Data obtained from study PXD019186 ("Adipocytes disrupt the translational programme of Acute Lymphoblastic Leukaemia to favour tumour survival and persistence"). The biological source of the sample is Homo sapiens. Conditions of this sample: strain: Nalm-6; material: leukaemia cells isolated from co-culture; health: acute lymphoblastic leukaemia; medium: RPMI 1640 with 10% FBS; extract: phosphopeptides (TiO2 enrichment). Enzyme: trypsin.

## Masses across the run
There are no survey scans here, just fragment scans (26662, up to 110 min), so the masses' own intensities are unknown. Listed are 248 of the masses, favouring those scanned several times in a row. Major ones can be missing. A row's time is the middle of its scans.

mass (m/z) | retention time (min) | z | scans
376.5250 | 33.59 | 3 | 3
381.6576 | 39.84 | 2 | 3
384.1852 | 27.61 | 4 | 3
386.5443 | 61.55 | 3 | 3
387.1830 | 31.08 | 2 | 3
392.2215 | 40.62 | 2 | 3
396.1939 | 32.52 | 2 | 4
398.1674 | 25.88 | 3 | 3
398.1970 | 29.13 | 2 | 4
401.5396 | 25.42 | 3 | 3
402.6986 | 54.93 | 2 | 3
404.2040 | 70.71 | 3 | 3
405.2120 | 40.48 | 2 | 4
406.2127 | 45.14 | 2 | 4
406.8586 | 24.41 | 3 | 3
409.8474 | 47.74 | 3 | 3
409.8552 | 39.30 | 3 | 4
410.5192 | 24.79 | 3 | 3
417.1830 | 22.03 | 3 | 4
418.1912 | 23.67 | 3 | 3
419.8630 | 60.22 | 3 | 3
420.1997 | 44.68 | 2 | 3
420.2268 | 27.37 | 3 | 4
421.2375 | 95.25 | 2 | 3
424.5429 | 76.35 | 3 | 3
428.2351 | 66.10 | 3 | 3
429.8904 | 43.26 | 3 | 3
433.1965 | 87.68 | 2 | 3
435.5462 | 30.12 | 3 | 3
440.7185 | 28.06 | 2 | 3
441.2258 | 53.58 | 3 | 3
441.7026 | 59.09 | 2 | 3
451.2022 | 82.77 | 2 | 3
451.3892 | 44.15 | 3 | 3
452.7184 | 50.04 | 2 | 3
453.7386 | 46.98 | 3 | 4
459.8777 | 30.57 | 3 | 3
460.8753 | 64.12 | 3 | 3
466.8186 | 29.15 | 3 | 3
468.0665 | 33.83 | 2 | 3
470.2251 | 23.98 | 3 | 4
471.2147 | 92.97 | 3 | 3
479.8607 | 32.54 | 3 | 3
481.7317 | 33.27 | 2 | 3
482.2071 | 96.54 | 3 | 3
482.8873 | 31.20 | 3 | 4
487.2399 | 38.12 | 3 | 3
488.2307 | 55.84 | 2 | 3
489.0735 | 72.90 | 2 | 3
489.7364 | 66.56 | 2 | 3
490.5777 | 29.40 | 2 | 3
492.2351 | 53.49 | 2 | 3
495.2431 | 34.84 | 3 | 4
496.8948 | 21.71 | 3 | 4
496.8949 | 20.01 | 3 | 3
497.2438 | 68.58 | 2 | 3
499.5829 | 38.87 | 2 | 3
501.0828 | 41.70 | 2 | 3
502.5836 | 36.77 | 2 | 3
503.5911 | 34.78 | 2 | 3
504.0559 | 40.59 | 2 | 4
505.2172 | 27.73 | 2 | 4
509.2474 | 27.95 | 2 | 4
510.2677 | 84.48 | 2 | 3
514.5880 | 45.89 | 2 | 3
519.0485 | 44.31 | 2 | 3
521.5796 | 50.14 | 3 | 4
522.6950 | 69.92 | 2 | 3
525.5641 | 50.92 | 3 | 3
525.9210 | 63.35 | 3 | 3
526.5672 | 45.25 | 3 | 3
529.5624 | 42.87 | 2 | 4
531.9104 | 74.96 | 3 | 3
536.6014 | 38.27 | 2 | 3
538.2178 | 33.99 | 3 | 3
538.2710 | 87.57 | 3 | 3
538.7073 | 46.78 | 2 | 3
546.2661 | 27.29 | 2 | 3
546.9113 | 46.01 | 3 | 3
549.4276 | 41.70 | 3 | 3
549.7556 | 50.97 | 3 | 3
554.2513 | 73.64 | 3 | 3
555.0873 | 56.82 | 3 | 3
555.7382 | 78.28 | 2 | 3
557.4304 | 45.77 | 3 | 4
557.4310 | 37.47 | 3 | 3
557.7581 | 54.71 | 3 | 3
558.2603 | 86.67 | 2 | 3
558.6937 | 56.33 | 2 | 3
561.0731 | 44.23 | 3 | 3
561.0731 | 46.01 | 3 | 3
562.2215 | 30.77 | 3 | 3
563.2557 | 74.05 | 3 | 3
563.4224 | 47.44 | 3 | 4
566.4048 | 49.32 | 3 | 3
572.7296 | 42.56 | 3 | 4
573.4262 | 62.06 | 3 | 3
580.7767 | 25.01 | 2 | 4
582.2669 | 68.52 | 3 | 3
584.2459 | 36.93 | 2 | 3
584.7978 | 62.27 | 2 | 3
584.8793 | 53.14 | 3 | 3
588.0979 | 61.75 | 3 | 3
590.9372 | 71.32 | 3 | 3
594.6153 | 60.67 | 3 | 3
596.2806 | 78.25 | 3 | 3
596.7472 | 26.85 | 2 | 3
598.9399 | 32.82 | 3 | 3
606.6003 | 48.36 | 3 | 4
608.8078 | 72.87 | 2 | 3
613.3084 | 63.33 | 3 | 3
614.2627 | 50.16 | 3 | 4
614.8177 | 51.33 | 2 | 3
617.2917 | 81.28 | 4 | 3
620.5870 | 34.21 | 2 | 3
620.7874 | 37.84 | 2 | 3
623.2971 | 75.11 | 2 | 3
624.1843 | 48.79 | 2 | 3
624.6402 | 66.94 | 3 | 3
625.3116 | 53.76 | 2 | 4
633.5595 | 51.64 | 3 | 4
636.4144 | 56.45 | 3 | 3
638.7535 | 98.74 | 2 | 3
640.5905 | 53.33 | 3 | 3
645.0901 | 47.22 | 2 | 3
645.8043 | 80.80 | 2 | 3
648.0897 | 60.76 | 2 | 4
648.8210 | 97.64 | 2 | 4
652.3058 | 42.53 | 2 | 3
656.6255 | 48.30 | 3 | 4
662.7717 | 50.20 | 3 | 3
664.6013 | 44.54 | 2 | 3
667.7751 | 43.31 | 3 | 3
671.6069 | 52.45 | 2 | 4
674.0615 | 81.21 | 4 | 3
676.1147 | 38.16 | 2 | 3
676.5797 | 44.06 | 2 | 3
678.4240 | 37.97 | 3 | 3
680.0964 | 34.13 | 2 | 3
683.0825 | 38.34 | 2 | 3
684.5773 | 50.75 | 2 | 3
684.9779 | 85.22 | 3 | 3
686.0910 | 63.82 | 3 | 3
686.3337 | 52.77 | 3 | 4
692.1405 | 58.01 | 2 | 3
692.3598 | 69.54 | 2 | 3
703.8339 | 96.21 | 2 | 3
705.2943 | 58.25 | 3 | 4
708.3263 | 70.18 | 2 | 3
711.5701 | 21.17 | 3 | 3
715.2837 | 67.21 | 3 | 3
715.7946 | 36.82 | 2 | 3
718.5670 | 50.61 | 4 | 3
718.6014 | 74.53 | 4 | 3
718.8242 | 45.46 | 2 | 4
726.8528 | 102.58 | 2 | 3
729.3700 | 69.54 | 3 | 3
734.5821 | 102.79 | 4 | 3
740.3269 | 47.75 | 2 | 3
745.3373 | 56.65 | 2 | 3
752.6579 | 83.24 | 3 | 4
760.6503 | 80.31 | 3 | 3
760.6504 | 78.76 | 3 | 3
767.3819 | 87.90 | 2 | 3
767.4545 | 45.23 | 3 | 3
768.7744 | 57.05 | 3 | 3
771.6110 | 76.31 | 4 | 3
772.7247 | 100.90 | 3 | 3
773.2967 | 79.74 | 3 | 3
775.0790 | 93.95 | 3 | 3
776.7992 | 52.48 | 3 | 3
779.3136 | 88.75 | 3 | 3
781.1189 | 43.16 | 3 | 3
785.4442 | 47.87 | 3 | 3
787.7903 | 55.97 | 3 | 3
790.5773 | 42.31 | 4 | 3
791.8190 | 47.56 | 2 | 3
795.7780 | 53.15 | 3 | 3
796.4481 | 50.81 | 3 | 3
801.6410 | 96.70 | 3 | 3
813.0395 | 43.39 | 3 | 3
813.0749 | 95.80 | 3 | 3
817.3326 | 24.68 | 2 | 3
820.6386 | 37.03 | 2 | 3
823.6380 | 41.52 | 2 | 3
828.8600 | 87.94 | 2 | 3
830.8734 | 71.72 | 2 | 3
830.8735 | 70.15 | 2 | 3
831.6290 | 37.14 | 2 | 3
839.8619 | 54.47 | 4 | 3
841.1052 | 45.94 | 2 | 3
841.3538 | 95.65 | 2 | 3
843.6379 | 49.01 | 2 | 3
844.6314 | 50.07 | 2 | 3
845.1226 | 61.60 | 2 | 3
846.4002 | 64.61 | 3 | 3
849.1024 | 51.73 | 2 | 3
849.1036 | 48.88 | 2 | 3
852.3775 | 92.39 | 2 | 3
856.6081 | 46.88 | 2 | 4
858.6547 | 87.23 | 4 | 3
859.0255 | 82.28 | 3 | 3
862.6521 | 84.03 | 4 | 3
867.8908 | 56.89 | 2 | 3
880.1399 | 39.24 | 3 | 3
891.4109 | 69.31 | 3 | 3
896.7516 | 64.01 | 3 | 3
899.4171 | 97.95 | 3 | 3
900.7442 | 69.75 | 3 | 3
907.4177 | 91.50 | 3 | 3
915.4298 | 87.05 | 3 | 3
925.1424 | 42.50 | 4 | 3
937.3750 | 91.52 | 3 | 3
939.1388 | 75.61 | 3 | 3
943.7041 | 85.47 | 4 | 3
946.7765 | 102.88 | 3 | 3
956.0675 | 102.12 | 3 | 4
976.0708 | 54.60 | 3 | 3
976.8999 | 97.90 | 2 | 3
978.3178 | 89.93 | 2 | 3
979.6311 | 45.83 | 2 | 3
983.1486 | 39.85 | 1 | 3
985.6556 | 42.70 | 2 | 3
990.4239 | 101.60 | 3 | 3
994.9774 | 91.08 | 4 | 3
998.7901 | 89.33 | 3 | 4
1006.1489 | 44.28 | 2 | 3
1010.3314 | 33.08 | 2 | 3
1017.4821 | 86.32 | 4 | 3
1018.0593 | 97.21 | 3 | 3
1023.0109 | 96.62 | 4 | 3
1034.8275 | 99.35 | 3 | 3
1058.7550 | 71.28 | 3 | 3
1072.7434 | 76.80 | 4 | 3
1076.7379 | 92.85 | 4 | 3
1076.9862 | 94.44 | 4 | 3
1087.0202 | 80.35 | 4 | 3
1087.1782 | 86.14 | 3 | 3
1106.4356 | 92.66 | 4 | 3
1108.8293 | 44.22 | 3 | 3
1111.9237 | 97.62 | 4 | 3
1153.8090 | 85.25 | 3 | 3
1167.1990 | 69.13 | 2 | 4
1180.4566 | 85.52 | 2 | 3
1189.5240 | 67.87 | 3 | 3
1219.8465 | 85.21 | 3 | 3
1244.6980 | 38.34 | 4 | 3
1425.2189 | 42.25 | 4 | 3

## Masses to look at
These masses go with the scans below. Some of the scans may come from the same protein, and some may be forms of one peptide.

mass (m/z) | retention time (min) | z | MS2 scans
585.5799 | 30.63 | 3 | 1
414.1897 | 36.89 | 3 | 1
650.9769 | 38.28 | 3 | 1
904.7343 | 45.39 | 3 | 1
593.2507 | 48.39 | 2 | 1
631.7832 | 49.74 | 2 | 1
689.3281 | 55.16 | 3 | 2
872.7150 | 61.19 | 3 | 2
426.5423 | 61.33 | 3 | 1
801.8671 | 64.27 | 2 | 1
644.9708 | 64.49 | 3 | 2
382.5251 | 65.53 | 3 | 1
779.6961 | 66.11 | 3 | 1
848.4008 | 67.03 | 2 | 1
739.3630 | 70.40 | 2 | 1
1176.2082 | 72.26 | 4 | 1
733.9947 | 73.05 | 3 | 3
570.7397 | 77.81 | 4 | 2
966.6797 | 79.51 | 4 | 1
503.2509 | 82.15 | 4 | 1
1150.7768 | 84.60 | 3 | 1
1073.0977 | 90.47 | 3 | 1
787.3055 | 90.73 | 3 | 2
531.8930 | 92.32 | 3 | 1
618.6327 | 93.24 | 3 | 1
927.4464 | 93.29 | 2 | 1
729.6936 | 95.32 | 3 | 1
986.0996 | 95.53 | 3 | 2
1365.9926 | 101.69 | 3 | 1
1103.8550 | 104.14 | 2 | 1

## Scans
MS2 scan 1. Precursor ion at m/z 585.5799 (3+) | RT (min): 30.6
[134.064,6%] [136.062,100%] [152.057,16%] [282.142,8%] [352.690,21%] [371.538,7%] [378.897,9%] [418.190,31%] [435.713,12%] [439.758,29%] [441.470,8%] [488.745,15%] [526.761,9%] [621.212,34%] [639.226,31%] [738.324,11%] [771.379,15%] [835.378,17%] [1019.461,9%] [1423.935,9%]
Fragment ions:
y7^2: 418.19
b5-H2O: 621.21
b5: 639.23
y6: 738.32
y7-CH4SO: 771.38
y7: 835.38
y9: 1019.46
ID: RNS[Phospho]NSPPSPSSM[Oxidation]NQR [toss-up, 55%]; alternatively RNSNS[Phospho]PPSPSSM[Oxidation]NQR [long shot, 35%]
Protein: Interferon regulatory factor 2-binding protein 2 (IRF2BP2, Q7Z5L9)

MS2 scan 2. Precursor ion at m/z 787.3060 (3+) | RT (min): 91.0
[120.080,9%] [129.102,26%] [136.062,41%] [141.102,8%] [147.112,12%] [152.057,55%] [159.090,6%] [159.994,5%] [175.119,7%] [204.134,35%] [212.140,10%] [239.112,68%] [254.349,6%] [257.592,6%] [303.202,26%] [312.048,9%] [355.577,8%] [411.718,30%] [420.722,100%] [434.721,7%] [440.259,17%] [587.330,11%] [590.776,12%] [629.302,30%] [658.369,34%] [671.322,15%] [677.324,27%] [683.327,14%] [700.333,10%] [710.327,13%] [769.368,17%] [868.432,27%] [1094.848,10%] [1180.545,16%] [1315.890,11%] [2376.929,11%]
Fragment ions:
imm(F): 120.08
y1-H2O: 129.10
y1: 147.11
y2: 204.13
b2: 239.11
y3: 303.20
b9-H3PO4^2: 434.72
y4: 440.26
y5: 587.33
b6: 629.30
y6: 658.37
b7: 700.33
b8-H3PO4: 769.37
b9-H3PO4: 868.43
ID: HTFSGVAS[Phospho]VES[Phospho]SS[Phospho]GEAFHVGK [long shot, 35%]; alternatively HTFSGVAS[Phospho]VES[Phospho]S[Phospho]SGEAFHVGK [long shot, 30%]; alternatively HTFSGVAS[Phospho]VESS[Phospho]S[Phospho]GEAFHVGK [long shot, 20%]; alternatively HTFSGVASVES[Phospho]S[Phospho]S[Phospho]GEAFHVGK [long shot, 10%]
Protein: Alpha-2-HS-glycoprotein (AHSG, P12763, Bos taurus), a common contaminant

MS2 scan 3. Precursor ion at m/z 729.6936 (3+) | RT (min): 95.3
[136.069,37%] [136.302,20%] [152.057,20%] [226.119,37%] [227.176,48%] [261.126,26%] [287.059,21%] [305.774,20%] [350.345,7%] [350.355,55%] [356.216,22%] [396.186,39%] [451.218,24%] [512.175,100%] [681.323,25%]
Fragment ions:
internal-PGA: 226.12
b2: 227.18
y2: 287.06
b3: 356.22
y5: 512.18
ID: IIEVAPQVATQNVNPTPGATS[Phospho] [long shot, 35%]; alternatively IIEVAPQVATQNVNPTPGAT[Phospho]S [long shot, 20%]
Protein: Selenide, water dikinase 1 (SEPHS1, P49903), if the peptide is right

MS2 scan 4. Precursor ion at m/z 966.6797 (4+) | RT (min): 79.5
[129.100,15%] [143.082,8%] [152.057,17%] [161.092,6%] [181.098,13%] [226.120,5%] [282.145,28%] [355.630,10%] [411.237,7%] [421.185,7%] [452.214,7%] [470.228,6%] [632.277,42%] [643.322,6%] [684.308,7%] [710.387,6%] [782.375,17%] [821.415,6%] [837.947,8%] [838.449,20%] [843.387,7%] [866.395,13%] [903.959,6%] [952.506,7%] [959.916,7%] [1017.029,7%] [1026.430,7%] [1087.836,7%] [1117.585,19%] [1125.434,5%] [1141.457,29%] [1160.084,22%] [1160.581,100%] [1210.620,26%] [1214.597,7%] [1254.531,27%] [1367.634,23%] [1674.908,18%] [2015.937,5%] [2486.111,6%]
Fragment ions:
a2: 161.09
internal-PQGK: 411.24
y3: 421.19
b5-H2O: 470.23
y5: 632.28
y11^2: 684.31
y13^2: 782.38
y7: 866.40
y8: 1026.43
y9: 1141.46
y10: 1254.53
y11: 1367.63
ID: STPTTPQGKPETTFLDQGC[Carbamidomethyl]SS[Phospho]PVLIDC[Carbamidomethyl]PHPNC[Carbamidomethyl]NK [long shot, 20%]; alternatively STPTT[Phospho]PQGKPETTFLDQGC[Carbamidomethyl]SSPVLIDC[Carbamidomethyl]PHPNC[Carbamidomethyl]NK [long shot, 10%]; alternatively ST[Phospho]PTTPQGKPETTFLDQGC[Carbamidomethyl]SSPVLIDC[Carbamidomethyl]PHPNC[Carbamidomethyl]NK [long shot, 10%]; alternatively STPTTPQGKPETTFLDQGC[Carbamidomethyl]S[Phospho]SPVLIDC[Carbamidomethyl]PHPNC[Carbamidomethyl]NK [long shot, 5%]
Protein: Zinc finger protein 608 (ZNF608, Q9ULD9), if the peptide is right

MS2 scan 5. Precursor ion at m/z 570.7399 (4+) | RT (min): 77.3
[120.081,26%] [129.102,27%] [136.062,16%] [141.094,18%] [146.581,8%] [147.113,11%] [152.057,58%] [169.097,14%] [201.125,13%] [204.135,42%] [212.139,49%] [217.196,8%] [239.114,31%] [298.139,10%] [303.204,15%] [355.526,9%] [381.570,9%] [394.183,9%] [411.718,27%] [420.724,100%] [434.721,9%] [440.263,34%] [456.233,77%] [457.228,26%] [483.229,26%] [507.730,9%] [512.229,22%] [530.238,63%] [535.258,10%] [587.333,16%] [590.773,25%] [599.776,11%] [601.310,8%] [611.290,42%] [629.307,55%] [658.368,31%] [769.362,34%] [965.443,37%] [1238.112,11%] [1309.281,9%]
Fragment ions:
imm(F): 120.08
y1-H2O: 129.10
y1: 147.11
y2: 204.14
b2: 239.11
y3: 303.20
b9-H3PO4^2: 434.72
y4: 440.26
y9-H3PO4^2: 457.23
b5-H2O: 512.23
b5: 530.24
y5: 587.33
a6: 601.31
b6-H2O: 611.29
b6: 629.31
y6: 658.37
b8-H3PO4: 769.36
ID: HTFSGVAS[Phospho]VESSS[Phospho]GEAFHVGK [toss-up, 55%]; alternatively HTFSGVASVES[Phospho]SS[Phospho]GEAFHVGK [long shot, 15%]; alternatively HTFSGVASVESS[Phospho]S[Phospho]GEAFHVGK [long shot, 10%]; alternatively HTFSGVAS[Phospho]VES[Phospho]SSGEAFHVGK [long shot, 10%]
Protein: Alpha-2-HS-glycoprotein (AHSG, P12763, Bos taurus), a common contaminant

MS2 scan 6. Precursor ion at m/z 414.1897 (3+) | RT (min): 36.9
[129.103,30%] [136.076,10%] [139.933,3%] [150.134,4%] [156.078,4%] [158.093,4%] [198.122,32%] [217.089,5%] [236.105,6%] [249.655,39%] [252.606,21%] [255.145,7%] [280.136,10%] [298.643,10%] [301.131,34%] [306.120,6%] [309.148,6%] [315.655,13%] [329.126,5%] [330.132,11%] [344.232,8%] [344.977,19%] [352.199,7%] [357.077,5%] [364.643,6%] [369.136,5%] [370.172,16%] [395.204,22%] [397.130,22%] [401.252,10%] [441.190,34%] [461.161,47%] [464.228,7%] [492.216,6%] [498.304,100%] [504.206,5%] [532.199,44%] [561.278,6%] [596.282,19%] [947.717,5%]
Fragment ions:
y1-H2O: 129.10
imm(Y): 136.08
y5-H3PO4^2: 249.66
y5^2: 298.64
b2: 301.13
y3-H3PO4: 344.23
internal-HC[Carbamidomethyl]A: 369.14
y4-H3PO4: 401.25
b3: 461.16
y5-H3PO4: 498.30
a4: 504.21
b4: 532.20
y5: 596.28
ID: YHC[Carbamidomethyl]AIPGS[Phospho]KK [near certain, 99%]
Protein: Intermembrane lipid transfer protein VPS13C (VPS13C, Q709C8)

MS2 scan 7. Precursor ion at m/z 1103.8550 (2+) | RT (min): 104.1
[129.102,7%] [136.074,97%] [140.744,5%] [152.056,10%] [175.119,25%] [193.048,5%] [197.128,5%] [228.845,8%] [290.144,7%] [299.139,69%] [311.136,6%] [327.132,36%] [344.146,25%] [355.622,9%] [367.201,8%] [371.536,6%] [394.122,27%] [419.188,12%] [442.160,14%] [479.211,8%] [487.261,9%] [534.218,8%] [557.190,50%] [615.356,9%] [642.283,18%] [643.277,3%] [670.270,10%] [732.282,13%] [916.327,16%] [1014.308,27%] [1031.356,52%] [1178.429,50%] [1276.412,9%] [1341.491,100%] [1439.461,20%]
Fragment ions:
imm(Y): 136.07
y1: 175.12
y2: 290.14
a2: 299.14
internal-YF: 311.14
b2: 327.13
internal-DDI: 344.15
internal-YDD: 394.12
y3: 419.19
b3: 442.16
y4: 534.22
b4: 557.19
b5: 670.27
y6-H3PO4: 732.28
y8-H3PO4: 1014.31
y10-H3PO4: 1276.41
y11-H3PO4: 1439.46
ID: YYDDIYFDS[Phospho]DS[Phospho]EDEDR [near certain, 98%]
Protein: E2F-associated phosphoprotein (EAPP, Q56P03)

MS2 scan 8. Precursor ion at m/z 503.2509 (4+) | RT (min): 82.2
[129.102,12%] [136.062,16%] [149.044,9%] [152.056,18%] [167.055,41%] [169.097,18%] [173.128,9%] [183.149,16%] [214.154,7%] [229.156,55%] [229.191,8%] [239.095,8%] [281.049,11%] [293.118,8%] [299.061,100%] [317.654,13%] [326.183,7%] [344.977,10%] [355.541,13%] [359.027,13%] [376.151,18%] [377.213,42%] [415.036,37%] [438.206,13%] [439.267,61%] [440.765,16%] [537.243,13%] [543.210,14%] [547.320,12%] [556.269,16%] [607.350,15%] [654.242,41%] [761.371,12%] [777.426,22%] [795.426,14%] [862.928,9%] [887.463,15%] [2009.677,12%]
Fragment ions:
b6^2: 376.15
y3: 377.21
y5: 547.32
b5-H3PO4: 556.27
b5: 654.24
y9-H2O: 887.46
ID: RAS[Phospho]MQPIQIAEGTGITTR [toss-up, 60%]
Protein: Nuclear mitotic apparatus protein 1 (NUMA1, Q14980), if the peptide is right

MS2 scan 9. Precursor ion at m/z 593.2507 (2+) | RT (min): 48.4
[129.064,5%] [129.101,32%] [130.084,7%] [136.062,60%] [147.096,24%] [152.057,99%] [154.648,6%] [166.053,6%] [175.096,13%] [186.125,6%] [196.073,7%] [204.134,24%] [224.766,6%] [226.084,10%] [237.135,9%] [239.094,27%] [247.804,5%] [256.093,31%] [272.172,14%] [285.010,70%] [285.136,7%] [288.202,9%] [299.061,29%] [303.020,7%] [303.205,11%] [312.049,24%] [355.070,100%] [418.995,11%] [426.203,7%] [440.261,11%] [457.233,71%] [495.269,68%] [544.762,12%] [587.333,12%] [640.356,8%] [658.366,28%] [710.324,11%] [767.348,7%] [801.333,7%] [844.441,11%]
Fragment ions:
y1-H2O: 129.10
y1-NH3: 130.08
y2-H2O: 186.13
y2: 204.13
y3: 303.21
y4: 440.26
y9-H3PO4^2: 457.23
y5: 587.33
y6: 658.37
y8: 844.44
ID: SSS[Phospho]GEAFHVGK [likely, 65%]; alternatively S[Phospho]SSGEAFHVGK [long shot, 20%]; alternatively SS[Phospho]SGEAFHVGK [long shot, 10%]
Protein: Alpha-2-HS-glycoprotein (AHSG, P12763, Bos taurus), a common contaminant

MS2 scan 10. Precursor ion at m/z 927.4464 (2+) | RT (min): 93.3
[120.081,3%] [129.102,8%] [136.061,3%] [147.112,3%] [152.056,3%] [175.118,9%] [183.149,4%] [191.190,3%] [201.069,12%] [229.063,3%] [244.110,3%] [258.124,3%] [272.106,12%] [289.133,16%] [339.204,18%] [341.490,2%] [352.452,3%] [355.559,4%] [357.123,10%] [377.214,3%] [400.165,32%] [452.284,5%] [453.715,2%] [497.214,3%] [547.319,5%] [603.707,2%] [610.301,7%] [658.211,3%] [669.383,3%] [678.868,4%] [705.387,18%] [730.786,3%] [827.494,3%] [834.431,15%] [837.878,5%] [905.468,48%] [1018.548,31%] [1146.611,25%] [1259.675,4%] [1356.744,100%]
Fragment ions:
y1: 175.12
b3-H3PO4: 272.11
internal-QPI: 339.20
y3: 377.21
b4-H3PO4: 400.17
internal-PIQI: 452.28
b5-H3PO4: 497.21
y5: 547.32
b6-H3PO4: 610.30
y13^2: 678.87
y7: 705.39
y8: 834.43
y9: 905.47
y10: 1018.55
y11: 1146.61
y13: 1356.74
ID: AS[Phospho]MQPIQIAEGTGITTR [near certain, 99%]
Protein: Nuclear mitotic apparatus protein 1 (NUMA1, Q14980)

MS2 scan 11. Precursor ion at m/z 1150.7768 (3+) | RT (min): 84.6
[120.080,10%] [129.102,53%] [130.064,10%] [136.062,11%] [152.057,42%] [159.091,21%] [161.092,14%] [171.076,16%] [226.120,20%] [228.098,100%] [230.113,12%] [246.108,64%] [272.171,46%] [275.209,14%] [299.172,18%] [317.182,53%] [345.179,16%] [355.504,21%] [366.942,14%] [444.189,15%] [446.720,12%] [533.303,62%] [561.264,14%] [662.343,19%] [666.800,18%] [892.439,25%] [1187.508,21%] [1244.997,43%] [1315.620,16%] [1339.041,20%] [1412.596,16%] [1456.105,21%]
Fragment ions:
imm(F): 120.08
y1-H2O: 129.10
imm(W): 159.09
a2: 161.09
b2-H2O: 171.08
b3-H2O: 228.10
internal-TQ: 230.11
b3: 246.11
y2: 275.21
a4: 317.18
b4: 345.18
y8^2: 446.72
y5: 533.30
b6-H2O: 561.26
y6: 662.34
y12-H3PO4^2: 666.80
y8: 892.44
y12-H2O: 1412.60
ID: STGVSFWTQDS[Phospho]DENEQEQQS[Phospho]DTEEGSNKK [toss-up, 40%]; alternatively STGVSFWT[Phospho]QDSDENEQEQQS[Phospho]DTEEGSNKK [long shot, 20%]; alternatively STGVS[Phospho]FWTQDSDENEQEQQS[Phospho]DTEEGSNKK [long shot, 15%]; alternatively STGVSFWT[Phospho]QDS[Phospho]DENEQEQQSDTEEGSNKK [long shot, 5%]
Protein: Protein phosphatase 1 regulatory subunit 12A (PPP1R12A, O14974), if the peptide is right

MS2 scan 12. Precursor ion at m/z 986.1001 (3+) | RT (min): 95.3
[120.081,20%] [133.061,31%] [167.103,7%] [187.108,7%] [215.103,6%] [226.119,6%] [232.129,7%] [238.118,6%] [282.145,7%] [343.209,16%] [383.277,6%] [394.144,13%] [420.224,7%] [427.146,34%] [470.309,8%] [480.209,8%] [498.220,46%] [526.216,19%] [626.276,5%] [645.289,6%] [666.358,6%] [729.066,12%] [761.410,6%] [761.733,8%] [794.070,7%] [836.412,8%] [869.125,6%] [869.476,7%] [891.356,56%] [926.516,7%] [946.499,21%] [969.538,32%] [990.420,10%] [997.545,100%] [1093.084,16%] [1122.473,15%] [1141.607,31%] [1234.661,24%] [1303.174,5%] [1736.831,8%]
Fragment ions:
imm(F): 120.08
y1: 133.06
y2-NH3: 215.10
internal-PAG: 226.12
y2: 232.13
internal-SPP: 282.15
b3: 383.28
internal-FMD: 394.14
b4: 470.31
internal-PPSSE: 498.22
internal-PPSSEF: 645.29
b15-H3PO4^2: 666.36
b11: 997.55
y10: 1122.47
b14-H3PO4: 1234.66
b19-H3PO4: 1736.83
ID: RLLSPAGSSGAPAS[Phospho]PAC[Carbamidomethyl]SSPPSSEFMDVN [very likely, 85%]
Protein: Ubiquitin carboxyl-terminal hydrolase 11 (USP11, P51784)

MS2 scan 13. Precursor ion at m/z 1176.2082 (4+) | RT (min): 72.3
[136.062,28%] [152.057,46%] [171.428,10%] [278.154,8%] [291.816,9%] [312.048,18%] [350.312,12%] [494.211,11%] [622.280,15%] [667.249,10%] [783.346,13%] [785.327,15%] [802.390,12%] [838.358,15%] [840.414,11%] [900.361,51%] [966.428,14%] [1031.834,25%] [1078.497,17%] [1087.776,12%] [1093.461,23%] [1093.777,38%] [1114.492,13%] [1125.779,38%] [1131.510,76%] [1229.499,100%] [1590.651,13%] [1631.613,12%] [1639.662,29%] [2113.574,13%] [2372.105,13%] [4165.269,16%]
Fragment ions:
y2: 278.15
b5: 622.28
b6: 785.33
b7-H3PO4: 802.39
y7: 838.36
b7: 900.36
y8: 966.43
b20-H3PO4^2: 1114.49
b10-H3PO4: 1131.51
b10: 1229.50
y27-NH3^2: 1631.61
y28-H3PO4^2: 1639.66
ID: RQS[Phospho]GLYDSQNPPTVNNC[Carbamidomethyl]AQDRES[Phospho]PDGS[Phospho]YTEEQSQESEMK [long shot, 20%]; alternatively RQS[Phospho]GLYDSQNPPTVNNC[Carbamidomethyl]AQDRES[Phospho]PDGSY[Phospho]TEEQSQESEMK [long shot, 10%]; alternatively RQS[Phospho]GLYDSQNPPTVNNC[Carbamidomethyl]AQDRES[Phospho]PDGSYT[Phospho]EEQSQESEMK [long shot, 10%]
Protein: Formin-binding protein 1 (FNBP1, Q96RU3), if the peptide is right

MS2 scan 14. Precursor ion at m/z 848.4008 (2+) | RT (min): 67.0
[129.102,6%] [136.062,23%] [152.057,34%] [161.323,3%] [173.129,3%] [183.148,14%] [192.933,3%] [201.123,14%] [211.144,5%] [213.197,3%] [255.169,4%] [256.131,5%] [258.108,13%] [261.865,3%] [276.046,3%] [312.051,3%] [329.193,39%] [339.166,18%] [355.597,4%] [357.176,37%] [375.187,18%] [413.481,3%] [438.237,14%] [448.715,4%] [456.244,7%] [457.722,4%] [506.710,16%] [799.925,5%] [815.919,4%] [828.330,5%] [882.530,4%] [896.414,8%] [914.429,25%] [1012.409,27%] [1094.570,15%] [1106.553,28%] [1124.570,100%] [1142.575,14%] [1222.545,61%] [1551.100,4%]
Fragment ions:
a2: 173.13
internal-PL-CO: 183.15
b2: 201.12
internal-PL: 211.14
y3: 329.19
b4-H2O: 357.18
b4: 375.19
b5-H2O: 456.24
y10-H3PO4^2: 457.72
y10^2: 506.71
y8: 828.33
y10-H3PO4: 914.43
y10: 1012.41
y12-H3PO4: 1124.57
y12: 1222.55
ID: VTSSVPLPSGSTSS[Phospho]PGR [likely, 70%]; alternatively VTSSVPLPSGST[Phospho]SSPGR [long shot, 5%]; alternatively VTSSVPLPSGS[Phospho]TSSPGR [long shot, 5%]; alternatively VTSSVPLPSGSTS[Phospho]SPGR [long shot, 5%]
Protein: Sorting nexin-17 (SNX17, Q15036)

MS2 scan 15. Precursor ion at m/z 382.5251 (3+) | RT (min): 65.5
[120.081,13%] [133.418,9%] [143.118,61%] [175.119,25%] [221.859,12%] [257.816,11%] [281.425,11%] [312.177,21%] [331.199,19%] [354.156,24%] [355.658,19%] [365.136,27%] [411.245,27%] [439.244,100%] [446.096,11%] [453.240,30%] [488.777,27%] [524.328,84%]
Fragment ions:
imm(F): 120.08
a2: 143.12
y1: 175.12
y2: 312.18
y5^2: 331.20
y3: 411.25
y7-H3PO4^2: 439.24
y8-H3PO4^2: 488.78
y4: 524.33
ID: AVS[Phospho]FHLVHR [near certain, 99%]
Protein: Protein LTV1 homolog (LTV1, Q96GA3)

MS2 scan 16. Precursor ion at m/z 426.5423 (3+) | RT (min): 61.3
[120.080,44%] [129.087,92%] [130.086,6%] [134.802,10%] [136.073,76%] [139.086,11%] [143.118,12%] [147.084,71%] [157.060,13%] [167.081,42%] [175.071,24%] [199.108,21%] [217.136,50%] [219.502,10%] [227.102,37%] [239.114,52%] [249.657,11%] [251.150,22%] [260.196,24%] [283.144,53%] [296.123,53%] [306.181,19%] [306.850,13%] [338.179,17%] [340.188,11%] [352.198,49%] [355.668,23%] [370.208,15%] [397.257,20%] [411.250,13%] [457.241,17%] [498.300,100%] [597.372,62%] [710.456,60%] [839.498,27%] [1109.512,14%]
Fragment ions:
y1-NH3: 130.09
b2-H2O: 157.06
b2: 175.07
y4^2: 249.66
y2: 260.20
internal-VTH: 338.18
internal-PEL: 340.19
internal-THL: 352.20
y3: 397.26
y7-H2O^2: 411.25
y4: 498.30
y5: 597.37
y6: 710.46
y7: 839.50
ID: SSS[Phospho]PELVTHLK [toss-up, 60%]; alternatively SS[Phospho]SPELVTHLK [long shot, 25%]; alternatively S[Phospho]SSPELVTHLK [long shot, 10%]
Protein: Rho GTPase-activating protein 1 (ARHGAP1, Q07960)

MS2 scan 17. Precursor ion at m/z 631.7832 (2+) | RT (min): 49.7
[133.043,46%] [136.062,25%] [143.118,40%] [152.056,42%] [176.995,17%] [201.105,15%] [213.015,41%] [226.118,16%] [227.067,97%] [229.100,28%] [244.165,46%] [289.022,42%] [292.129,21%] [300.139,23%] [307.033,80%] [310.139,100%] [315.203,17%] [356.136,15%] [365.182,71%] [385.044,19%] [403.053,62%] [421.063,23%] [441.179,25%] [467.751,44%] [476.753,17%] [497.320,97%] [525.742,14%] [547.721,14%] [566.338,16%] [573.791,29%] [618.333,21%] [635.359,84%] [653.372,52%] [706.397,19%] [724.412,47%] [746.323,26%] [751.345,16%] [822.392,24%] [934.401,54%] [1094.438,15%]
Fragment ions:
y2: 244.17
b3-H2O: 292.13
internal-PMA: 300.14
b3: 310.14
b4: 441.18
y9-H3PO4^2: 476.75
y4: 497.32
y9^2: 525.74
y5-H3PO4: 566.34
y6-H3PO4: 653.37
y7-H3PO4: 724.41
y6: 751.35
y7: 822.39
ID: [Gln->pyro-Glu]-QTPMASS[Phospho]PRPK [near certain, 98%]
Protein: Heterochromatin protein 1-binding protein 3 (HP1BP3, Q5SSJ5)

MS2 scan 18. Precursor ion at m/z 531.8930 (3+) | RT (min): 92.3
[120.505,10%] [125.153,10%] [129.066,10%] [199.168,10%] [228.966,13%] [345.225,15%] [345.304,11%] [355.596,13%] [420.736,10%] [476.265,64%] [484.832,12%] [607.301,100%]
Fragment ions:
y3: 345.23
y4: 476.27
y5: 607.30
ID: SSS[Phospho]STEQSLMMGLR [long shot, 10%]; alternatively S[Phospho]SSSTEQSLMMGLR [long shot, 10%]; alternatively SSSS[Phospho]TEQSLMMGLR [long shot, 10%]; alternatively SS[Phospho]SSTEQSLMMGLR [long shot, 10%]
Protein: Zinc finger protein 687 (ZNF687, Q8N1G0), if the peptide is right

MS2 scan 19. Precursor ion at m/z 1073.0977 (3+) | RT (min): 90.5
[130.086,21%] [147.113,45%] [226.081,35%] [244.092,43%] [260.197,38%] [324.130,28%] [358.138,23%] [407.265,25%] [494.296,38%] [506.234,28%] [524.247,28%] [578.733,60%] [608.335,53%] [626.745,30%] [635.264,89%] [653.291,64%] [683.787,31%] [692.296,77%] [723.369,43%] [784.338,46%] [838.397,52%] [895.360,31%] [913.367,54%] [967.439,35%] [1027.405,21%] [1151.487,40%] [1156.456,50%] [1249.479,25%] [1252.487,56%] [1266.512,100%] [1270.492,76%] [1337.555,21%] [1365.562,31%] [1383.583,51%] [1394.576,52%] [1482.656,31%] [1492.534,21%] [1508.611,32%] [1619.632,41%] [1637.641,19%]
Fragment ions:
y1-NH3: 130.09
y1: 147.11
internal-EN-H2O: 226.08
internal-EN: 244.09
y2: 260.20
b3: 324.13
internal-NEN: 358.14
y3: 407.27
y4: 494.30
b5-H2O: 506.23
b5: 524.25
b10^2: 578.73
y5: 608.34
b11-H2O^2: 626.75
b6: 653.29
b12-NH3^2: 683.79
b12^2: 692.30
y6: 723.37
b7: 784.34
y7: 838.40
b8-H2O: 895.36
b8: 913.37
y8: 967.44
b9: 1027.41
y10-H3PO4: 1151.49
b10: 1156.46
y10: 1249.48
b11-H2O: 1252.49
y11-H3PO4: 1266.51
b11: 1270.49
y12-H3PO4: 1337.56
b12-H2O: 1365.56
b12: 1383.58
y13-H3PO4: 1394.58
b13: 1482.66
y13: 1492.53
y14-H3PO4: 1508.61
y15-H3PO4: 1637.64
ID: EGHSLEMENENLVENGADS[Phospho]DEDDNSFLK [near certain, 99%]
Protein: LIM domain and actin-binding protein 1 (LIMA1, Q9UHB6)

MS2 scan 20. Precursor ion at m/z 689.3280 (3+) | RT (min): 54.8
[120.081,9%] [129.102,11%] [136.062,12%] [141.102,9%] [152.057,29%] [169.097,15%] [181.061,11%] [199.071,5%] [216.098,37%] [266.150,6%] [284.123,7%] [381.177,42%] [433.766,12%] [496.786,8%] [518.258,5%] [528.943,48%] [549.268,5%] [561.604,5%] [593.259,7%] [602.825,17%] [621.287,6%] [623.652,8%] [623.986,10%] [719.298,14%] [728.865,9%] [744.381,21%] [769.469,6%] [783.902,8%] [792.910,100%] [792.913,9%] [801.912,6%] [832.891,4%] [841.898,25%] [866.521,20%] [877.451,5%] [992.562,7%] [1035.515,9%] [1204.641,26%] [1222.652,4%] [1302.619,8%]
Fragment ions:
y1-H2O: 129.10
internal-PA-CO: 141.10
internal-PA: 169.10
b2-NH3: 199.07
b2: 216.10
internal-PAP: 266.15
internal-PAD: 284.12
internal-PPAD: 381.18
y9^2: 433.77
y11-H3PO4^2: 496.79
internal-PAPPAD: 549.27
internal-PPADPD: 593.26
y13-H3PO4^2: 602.83
y16-H3PO4^2: 744.38
y8: 769.47
y17-H3PO4^2: 792.91
y17-H2O^2: 832.89
y17^2: 841.90
y9: 866.52
y11-H3PO4: 992.56
y13-H3PO4: 1204.64
y13: 1302.62
ID: SQPAPPADPDGS[Phospho]PGGAARPIK [very likely, 90%]
Protein: Protein lyl-1 (LYL1, P12980)

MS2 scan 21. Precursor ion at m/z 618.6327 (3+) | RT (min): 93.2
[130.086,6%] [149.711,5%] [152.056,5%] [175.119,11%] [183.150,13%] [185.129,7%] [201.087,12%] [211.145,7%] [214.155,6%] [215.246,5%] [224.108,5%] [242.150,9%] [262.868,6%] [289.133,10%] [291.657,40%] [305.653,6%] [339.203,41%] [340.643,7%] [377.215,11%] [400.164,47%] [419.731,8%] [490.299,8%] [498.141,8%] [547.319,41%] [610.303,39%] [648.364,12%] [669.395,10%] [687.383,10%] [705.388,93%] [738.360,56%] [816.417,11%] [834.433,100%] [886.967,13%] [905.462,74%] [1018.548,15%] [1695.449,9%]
The same neutral mass as scan 10, in a different charge state and at about the same time. Shared peaks include that scan's y1, y3, y5, y7, y8, y9 and y10.
Fragment ions:
y1: 175.12
internal-PI-CO: 183.15
internal-IA: 185.13
internal-AE: 201.09
internal-PI: 211.15
internal-IQ-CO: 214.16
internal-IQ: 242.15
internal-QPI: 339.20
y3: 377.22
b4-H3PO4: 400.16
y4: 490.30
b4: 498.14
y5: 547.32
b6-H3PO4: 610.30
y6: 648.36
y7-H2O: 687.38
y7: 705.39
b7-H3PO4: 738.36
y8-H2O: 816.42
y8: 834.43
y9: 905.46
y10: 1018.55
ID: AS[Phospho]MQPIQIAEGTGITTR [near certain, 99%]
Protein: Nuclear mitotic apparatus protein 1 (NUMA1, Q14980)

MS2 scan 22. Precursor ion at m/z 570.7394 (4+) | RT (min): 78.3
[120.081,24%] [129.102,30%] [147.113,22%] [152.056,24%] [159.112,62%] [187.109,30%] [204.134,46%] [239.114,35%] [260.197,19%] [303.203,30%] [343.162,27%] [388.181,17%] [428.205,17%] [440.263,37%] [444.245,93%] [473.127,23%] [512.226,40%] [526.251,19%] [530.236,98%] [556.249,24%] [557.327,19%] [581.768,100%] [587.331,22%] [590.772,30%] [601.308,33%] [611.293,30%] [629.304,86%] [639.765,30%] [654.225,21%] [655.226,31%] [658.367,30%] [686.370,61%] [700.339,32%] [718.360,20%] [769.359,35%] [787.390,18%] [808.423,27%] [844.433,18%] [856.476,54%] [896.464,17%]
Fragment ions:
imm(F): 120.08
y1-H2O: 129.10
y1: 147.11
y2-NH3: 187.11
y2: 204.13
b2: 239.11
y3: 303.20
y4: 440.26
b5-H2O: 512.23
b5: 530.24
y5: 587.33
a6: 601.31
b6-H2O: 611.29
b6: 629.30
y6: 658.37
b7: 700.34
b8-H3PO4: 769.36
y8: 844.43
ID: HTFSGVAS[Phospho]VES[Phospho]SSGEAFHVGK [long shot, 20%]; alternatively HTFSGVASVES[Phospho]S[Phospho]SGEAFHVGK [long shot, 20%]; alternatively HTFSGVASVES[Phospho]SS[Phospho]GEAFHVGK [long shot, 15%]; alternatively HTFSGVAS[Phospho]VESS[Phospho]SGEAFHVGK [long shot, 15%]
Protein: Alpha-2-HS-glycoprotein (AHSG, P12763, Bos taurus), a common contaminant, if the peptide is right

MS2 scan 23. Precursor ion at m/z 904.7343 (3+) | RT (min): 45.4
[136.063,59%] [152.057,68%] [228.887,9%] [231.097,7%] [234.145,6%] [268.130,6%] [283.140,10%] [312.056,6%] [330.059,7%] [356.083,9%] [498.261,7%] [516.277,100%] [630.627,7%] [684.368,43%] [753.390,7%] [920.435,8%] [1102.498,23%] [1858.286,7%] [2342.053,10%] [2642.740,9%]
Fragment ions:
b2: 231.10
y2: 234.15
internal-PGQ: 283.14
y5: 516.28
y7: 684.37
y8-H3PO4: 753.39
b9: 1102.50
ID: TEIKEEEDQPSTSATQSS[Phospho]PAPGQSK [likely, 75%]; alternatively TEIKEEEDQPSTSATQS[Phospho]SPAPGQSK [long shot, 5%]
Protein: Histone acetyltransferase p300 (EP300, Q09472), if the peptide is right

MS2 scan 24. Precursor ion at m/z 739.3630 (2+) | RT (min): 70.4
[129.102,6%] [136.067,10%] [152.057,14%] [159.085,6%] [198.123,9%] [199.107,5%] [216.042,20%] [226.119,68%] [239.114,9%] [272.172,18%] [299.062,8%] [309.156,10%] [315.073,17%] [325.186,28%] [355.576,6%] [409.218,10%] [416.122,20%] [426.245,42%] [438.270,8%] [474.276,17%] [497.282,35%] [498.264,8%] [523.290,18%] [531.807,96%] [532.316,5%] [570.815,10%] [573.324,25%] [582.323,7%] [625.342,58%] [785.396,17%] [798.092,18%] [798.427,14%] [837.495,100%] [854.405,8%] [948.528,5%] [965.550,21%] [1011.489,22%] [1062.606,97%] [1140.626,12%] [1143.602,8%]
Fragment ions:
internal-PQ-CO: 198.12
internal-TP: 199.11
a1: 216.04
internal-PQ: 226.12
y2: 272.17
b2: 315.07
internal-PQV: 325.19
y4-NH3: 409.22
b3: 416.12
y4: 426.25
internal-PQVI: 438.27
y5: 497.28
y10-NH3^2: 523.29
y10^2: 531.81
y11-H2O^2: 573.32
y6: 625.34
y8: 837.50
y9-NH3: 948.53
y9: 965.55
y10: 1062.61
ID: Y[Phospho]ATPQVIQAPGPR [toss-up, 60%]; alternatively YAT[Phospho]PQVIQAPGPR [toss-up, 40%]
Protein: Activated CDC42 kinase 1 (TNK2, Q07912)

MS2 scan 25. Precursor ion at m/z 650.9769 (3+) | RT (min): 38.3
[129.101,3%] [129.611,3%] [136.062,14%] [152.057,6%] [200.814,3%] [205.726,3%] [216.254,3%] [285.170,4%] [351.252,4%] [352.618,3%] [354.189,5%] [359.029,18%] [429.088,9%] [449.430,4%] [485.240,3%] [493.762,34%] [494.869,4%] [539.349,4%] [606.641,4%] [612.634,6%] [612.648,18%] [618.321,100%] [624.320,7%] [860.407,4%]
Fragment ions: nothing assigned
ID: not identified

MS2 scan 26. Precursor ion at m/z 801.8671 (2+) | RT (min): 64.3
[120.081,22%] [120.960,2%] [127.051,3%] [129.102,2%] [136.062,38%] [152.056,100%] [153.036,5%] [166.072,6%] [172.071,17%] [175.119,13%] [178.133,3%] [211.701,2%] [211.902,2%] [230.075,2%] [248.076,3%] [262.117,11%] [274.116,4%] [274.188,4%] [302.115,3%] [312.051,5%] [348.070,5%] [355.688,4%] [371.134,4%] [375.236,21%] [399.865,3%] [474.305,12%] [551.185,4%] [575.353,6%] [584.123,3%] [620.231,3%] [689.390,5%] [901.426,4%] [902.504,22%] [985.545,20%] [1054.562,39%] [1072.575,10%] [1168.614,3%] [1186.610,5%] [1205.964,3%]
Fragment ions:
imm(F): 120.08
b2: 172.07
y1: 175.12
y2: 274.19
b3-NH3: 302.12
y3: 375.24
y4: 474.31
y5: 575.35
y6: 689.39
y8: 902.50
y9-H3PO4: 985.55
y10-H3PO4: 1072.58
y11-H3PO4: 1186.61
ID: GNFNST[Phospho]VNNTVTVR [very likely, 90%]; alternatively GNFNS[Phospho]TVNNTVTVR [long shot, 5%]
Protein: Dedicator of cytokinesis protein 10 (DOCK10, Q96BY6)

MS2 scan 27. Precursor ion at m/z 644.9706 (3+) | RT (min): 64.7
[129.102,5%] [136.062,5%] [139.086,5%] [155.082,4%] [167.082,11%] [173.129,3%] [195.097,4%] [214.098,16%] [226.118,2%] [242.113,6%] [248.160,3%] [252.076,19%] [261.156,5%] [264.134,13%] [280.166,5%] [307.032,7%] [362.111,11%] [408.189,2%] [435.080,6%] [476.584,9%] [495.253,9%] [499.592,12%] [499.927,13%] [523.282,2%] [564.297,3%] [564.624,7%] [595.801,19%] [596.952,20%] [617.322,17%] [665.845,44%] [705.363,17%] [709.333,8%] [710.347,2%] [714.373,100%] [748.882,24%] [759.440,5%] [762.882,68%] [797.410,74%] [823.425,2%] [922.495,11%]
Fragment ions:
internal-GP: 155.08
b3: 242.11
internal-PPS[Phospho]: 362.11
b5-H3PO4: 408.19
y10^2: 523.28
y17^3: 596.95
y12^2: 617.32
y13^2: 665.85
y14-H2O^2: 705.36
y14^2: 714.37
y15-H3PO4^2: 748.88
y16-H3PO4^2: 797.41
ID: SGPPS[Phospho]PPSTATSFGGPRPR [very likely, 90%]
Protein: Helicase SRCAP (SRCAP, Q6ZRS2)

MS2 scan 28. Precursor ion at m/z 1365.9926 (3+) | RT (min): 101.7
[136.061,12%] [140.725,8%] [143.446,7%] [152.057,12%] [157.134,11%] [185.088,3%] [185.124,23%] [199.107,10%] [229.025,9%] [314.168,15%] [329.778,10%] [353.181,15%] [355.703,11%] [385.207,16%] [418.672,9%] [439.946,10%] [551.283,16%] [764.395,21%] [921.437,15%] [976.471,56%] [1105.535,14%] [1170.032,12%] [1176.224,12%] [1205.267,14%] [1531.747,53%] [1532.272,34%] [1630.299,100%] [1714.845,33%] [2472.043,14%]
Fragment ions:
a2: 157.13
internal-PT: 199.11
b3: 314.17
internal-APSP: 353.18
b4: 385.21
b6-H2O: 551.28
y6: 764.40
y16^2: 921.44
y8: 976.47
y29-H3PO4^2: 1531.75
y33-H3PO4^2: 1714.85
ID: LAEAPSPAPTPSPTPVEDLGPQTSTSPGRLS[Phospho]PDFAEELR with an M+1 precursor [long shot, 20%]; alternatively LAEAPSPAPTPSPTPVEDLGPQTSTS[Phospho]PGRLSPDFAEELR with an M+1 precursor [long shot, 20%]; alternatively LAEAPSPAPTPSPT[Phospho]PVEDLGPQTSTSPGRLSPDFAEELR with an M+1 precursor [long shot, 5%]; alternatively LAEAPSPAPTPS[Phospho]PTPVEDLGPQTSTSPGRLSPDFAEELR with an M+1 precursor [long shot, 5%]
Protein: a variant or close relative of Protein scribble homolog (SCRIB, Q14160), if the peptide is right

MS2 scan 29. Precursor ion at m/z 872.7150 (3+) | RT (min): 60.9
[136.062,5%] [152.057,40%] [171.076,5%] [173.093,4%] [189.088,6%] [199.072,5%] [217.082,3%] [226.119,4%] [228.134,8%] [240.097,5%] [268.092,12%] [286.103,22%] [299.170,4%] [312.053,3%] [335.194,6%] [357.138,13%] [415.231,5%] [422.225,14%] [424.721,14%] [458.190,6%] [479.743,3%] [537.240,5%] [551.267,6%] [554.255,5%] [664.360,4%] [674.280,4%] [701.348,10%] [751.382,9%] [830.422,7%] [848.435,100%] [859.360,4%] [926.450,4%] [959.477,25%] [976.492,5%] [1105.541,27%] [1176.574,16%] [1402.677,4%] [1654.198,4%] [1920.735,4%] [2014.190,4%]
Fragment ions:
internal-AT: 173.09
a2: 189.09
b2-H2O: 199.07
b2: 217.08
internal-PQ: 226.12
b3-H2O: 286.10
y3: 335.19
b4-H2O: 357.14
y4: 422.23
y8^2: 424.72
b5-H2O: 458.19
y9-H2O^2: 479.74
y5: 551.27
internal-PQAEQ: 554.26
y13^2: 701.35
y7: 751.38
y8-H2O: 830.42
y8: 848.44
y9-NH3: 959.48
y9: 976.49
y10: 1105.54
y11: 1176.57
ID: DTSATSQSVNGS[Phospho]PQAEQPSLESTSK [toss-up, 50%]; alternatively DTSATSQS[Phospho]VNGSPQAEQPSLESTSK [long shot, 15%]; alternatively DTS[Phospho]ATSQSVNGSPQAEQPSLESTSK [long shot, 15%]; alternatively DTSATS[Phospho]QSVNGSPQAEQPSLESTSK [long shot, 5%]
Protein: Zinc finger C3HC-type protein 1 (ZC3HC1, Q86WB0)

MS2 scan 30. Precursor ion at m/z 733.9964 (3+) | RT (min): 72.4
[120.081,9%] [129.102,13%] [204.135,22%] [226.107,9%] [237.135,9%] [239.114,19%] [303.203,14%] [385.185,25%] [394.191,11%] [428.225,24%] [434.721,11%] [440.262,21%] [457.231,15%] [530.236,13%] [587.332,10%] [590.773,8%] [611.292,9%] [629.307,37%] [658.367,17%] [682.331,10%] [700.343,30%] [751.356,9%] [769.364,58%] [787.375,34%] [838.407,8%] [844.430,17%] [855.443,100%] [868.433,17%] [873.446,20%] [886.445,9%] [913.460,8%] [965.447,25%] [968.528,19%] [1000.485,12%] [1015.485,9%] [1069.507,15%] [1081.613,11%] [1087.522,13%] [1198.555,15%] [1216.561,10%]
Fragment ions:
imm(F): 120.08
y1-H2O: 129.10
y2: 204.14
internal-HV: 237.14
b2: 239.11
y3: 303.20
b8-H2O^2: 385.19
b8^2: 394.19
b9-H2O^2: 434.72
y4: 440.26
y9-H3PO4^2: 457.23
b5: 530.24
y5: 587.33
b6-H2O: 611.29
b6: 629.31
y6: 658.37
b7-H2O: 682.33
b7: 700.34
b8-H2O: 769.36
b8: 787.38
y8: 844.43
b9-H2O: 868.43
b9: 886.45
y9-H3PO4: 913.46
y10-H3PO4: 1000.49
b10: 1015.49
y11-H3PO4: 1087.52
y12-H3PO4: 1216.56
ID: HTFSGVASVESSS[Phospho]GEAFHVGK [very likely, 95%]
Protein: Alpha-2-HS-glycoprotein (AHSG, P12763, Bos taurus), a common contaminant

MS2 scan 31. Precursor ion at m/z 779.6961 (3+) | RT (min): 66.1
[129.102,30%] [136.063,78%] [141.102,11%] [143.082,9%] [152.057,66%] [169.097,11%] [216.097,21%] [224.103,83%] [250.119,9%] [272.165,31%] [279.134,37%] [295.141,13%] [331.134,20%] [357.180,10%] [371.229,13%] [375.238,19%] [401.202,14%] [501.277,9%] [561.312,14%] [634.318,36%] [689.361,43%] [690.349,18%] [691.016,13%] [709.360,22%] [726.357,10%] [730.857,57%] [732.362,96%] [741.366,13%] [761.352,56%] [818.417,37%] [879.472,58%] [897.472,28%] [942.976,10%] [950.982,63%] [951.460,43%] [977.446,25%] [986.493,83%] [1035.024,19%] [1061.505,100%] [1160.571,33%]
Fragment ions:
y3: 375.24
y6-NH3^2: 401.20
y4: 561.31
y17^3: 690.35
y11^2: 709.36
y6: 818.42
y15^2: 950.98
y16^2: 986.49
y17^2: 1035.02
y8: 1061.51
y9: 1160.57
ID: ST[Phospho]PAPKEEEKVNEEQWSLR [toss-up, 50%]; alternatively S[Phospho]TPAPKEEEKVNEEQWSLR [toss-up, 45%]
Protein: E3 ubiquitin-protein ligase UBR5 (UBR5, O95071)

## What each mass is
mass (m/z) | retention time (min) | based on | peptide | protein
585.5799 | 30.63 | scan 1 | RNS[Phospho]NSPPSPSSM[Oxidation]NQR (site uncertain) | IRF2BP2
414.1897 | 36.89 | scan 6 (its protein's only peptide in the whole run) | YHC[Carbamidomethyl]AIPGS[Phospho]KK | VPS13C (rests on one peptide)
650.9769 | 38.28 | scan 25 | unlabelled | -
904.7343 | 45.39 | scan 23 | TEIKEEEDQPSTSATQSS[Phospho]PAPGQSK (uncertain) | EP300, if the peptide is right
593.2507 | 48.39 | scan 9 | SSS[Phospho]GEAFHVGK (site uncertain) | AHSG of Bos taurus, a contaminant
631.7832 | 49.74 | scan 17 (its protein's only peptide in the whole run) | [Gln->pyro-Glu]-QTPMASS[Phospho]PRPK | HP1BP3 (rests on one peptide)
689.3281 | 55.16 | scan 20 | SQPAPPADPDGS[Phospho]PGGAARPIK | LYL1
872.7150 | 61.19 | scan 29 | DTSATSQSVNGS[Phospho]PQAEQPSLESTSK (site uncertain) | ZC3HC1
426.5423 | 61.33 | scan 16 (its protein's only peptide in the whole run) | SSS[Phospho]PELVTHLK (site uncertain) | ARHGAP1 (rests on one peptide)
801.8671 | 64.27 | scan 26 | GNFNST[Phospho]VNNTVTVR (site uncertain) | DOCK10
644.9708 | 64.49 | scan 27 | SGPPS[Phospho]PPSTATSFGGPRPR | SRCAP
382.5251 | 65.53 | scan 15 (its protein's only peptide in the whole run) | AVS[Phospho]FHLVHR | LTV1 (rests on one peptide)
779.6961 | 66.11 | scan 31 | ST[Phospho]PAPKEEEKVNEEQWSLR (site uncertain) | UBR5
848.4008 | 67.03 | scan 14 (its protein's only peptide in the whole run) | VTSSVPLPSGSTSS[Phospho]PGR (site uncertain) | SNX17 (rests on one peptide)
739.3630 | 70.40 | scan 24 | Y[Phospho]ATPQVIQAPGPR (site uncertain) | TNK2
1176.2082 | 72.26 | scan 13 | RQS[Phospho]GLYDSQNPPTVNNC[Carbamidomethyl]AQDRES[Phospho]PDGS[Phospho]YTEEQSQESEMK (only a guess) | FNBP1, if the peptide is right
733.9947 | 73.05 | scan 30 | HTFSGVASVESSS[Phospho]GEAFHVGK | AHSG of Bos taurus, a contaminant
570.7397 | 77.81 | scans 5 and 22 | HTFSGVAS[Phospho]VESSS[Phospho]GEAFHVGK (site uncertain) | AHSG of Bos taurus, a contaminant
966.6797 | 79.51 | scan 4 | STPTTPQGKPETTFLDQGC[Carbamidomethyl]SS[Phospho]PVLIDC[Carbamidomethyl]PHPNC[Carbamidomethyl]NK (only a guess) | ZNF608, if the peptide is right
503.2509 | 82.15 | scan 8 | RAS[Phospho]MQPIQIAEGTGITTR (uncertain) | NUMA1, if the peptide is right
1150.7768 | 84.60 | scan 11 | STGVSFWTQDS[Phospho]DENEQEQQS[Phospho]DTEEGSNKK (only a guess) | PPP1R12A, if the peptide is right
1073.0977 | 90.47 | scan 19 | EGHSLEMENENLVENGADS[Phospho]DEDDNSFLK | LIMA1
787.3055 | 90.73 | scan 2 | HTFSGVAS[Phospho]VES[Phospho]SS[Phospho]GEAFHVGK (site uncertain) | AHSG of Bos taurus, a contaminant
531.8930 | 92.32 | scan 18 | SSS[Phospho]STEQSLMMGLR (only a guess) | ZNF687, if the peptide is right
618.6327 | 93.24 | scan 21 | AS[Phospho]MQPIQIAEGTGITTR | NUMA1
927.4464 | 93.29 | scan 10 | AS[Phospho]MQPIQIAEGTGITTR | NUMA1
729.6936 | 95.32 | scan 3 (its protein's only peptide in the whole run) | IIEVAPQVATQNVNPTPGATS[Phospho] (only a guess) | SEPHS1, if the peptide is right (rests on one peptide)
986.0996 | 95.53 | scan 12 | RLLSPAGSSGAPAS[Phospho]PAC[Carbamidomethyl]SSPPSSEFMDVN | USP11
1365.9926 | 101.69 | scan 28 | LAEAPSPAPTPSPTPVEDLGPQTSTSPGRLS[Phospho]PDFAEELR with an M+1 precursor (only a guess) | a variant or close relative of SCRIB, if the peptide is right
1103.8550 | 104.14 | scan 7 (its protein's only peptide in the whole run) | YYDDIYFDS[Phospho]DS[Phospho]EDEDR | EAPP (rests on one peptide)

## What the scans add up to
- Scans 2, 5, 9 and 30: 2 peptides of Alpha-2-HS-glycoprotein (AHSG, P12763, Bos taurus), a common contaminant. These scans cover residues 313-333 of its 359 residues. Scan 22 may belong here too.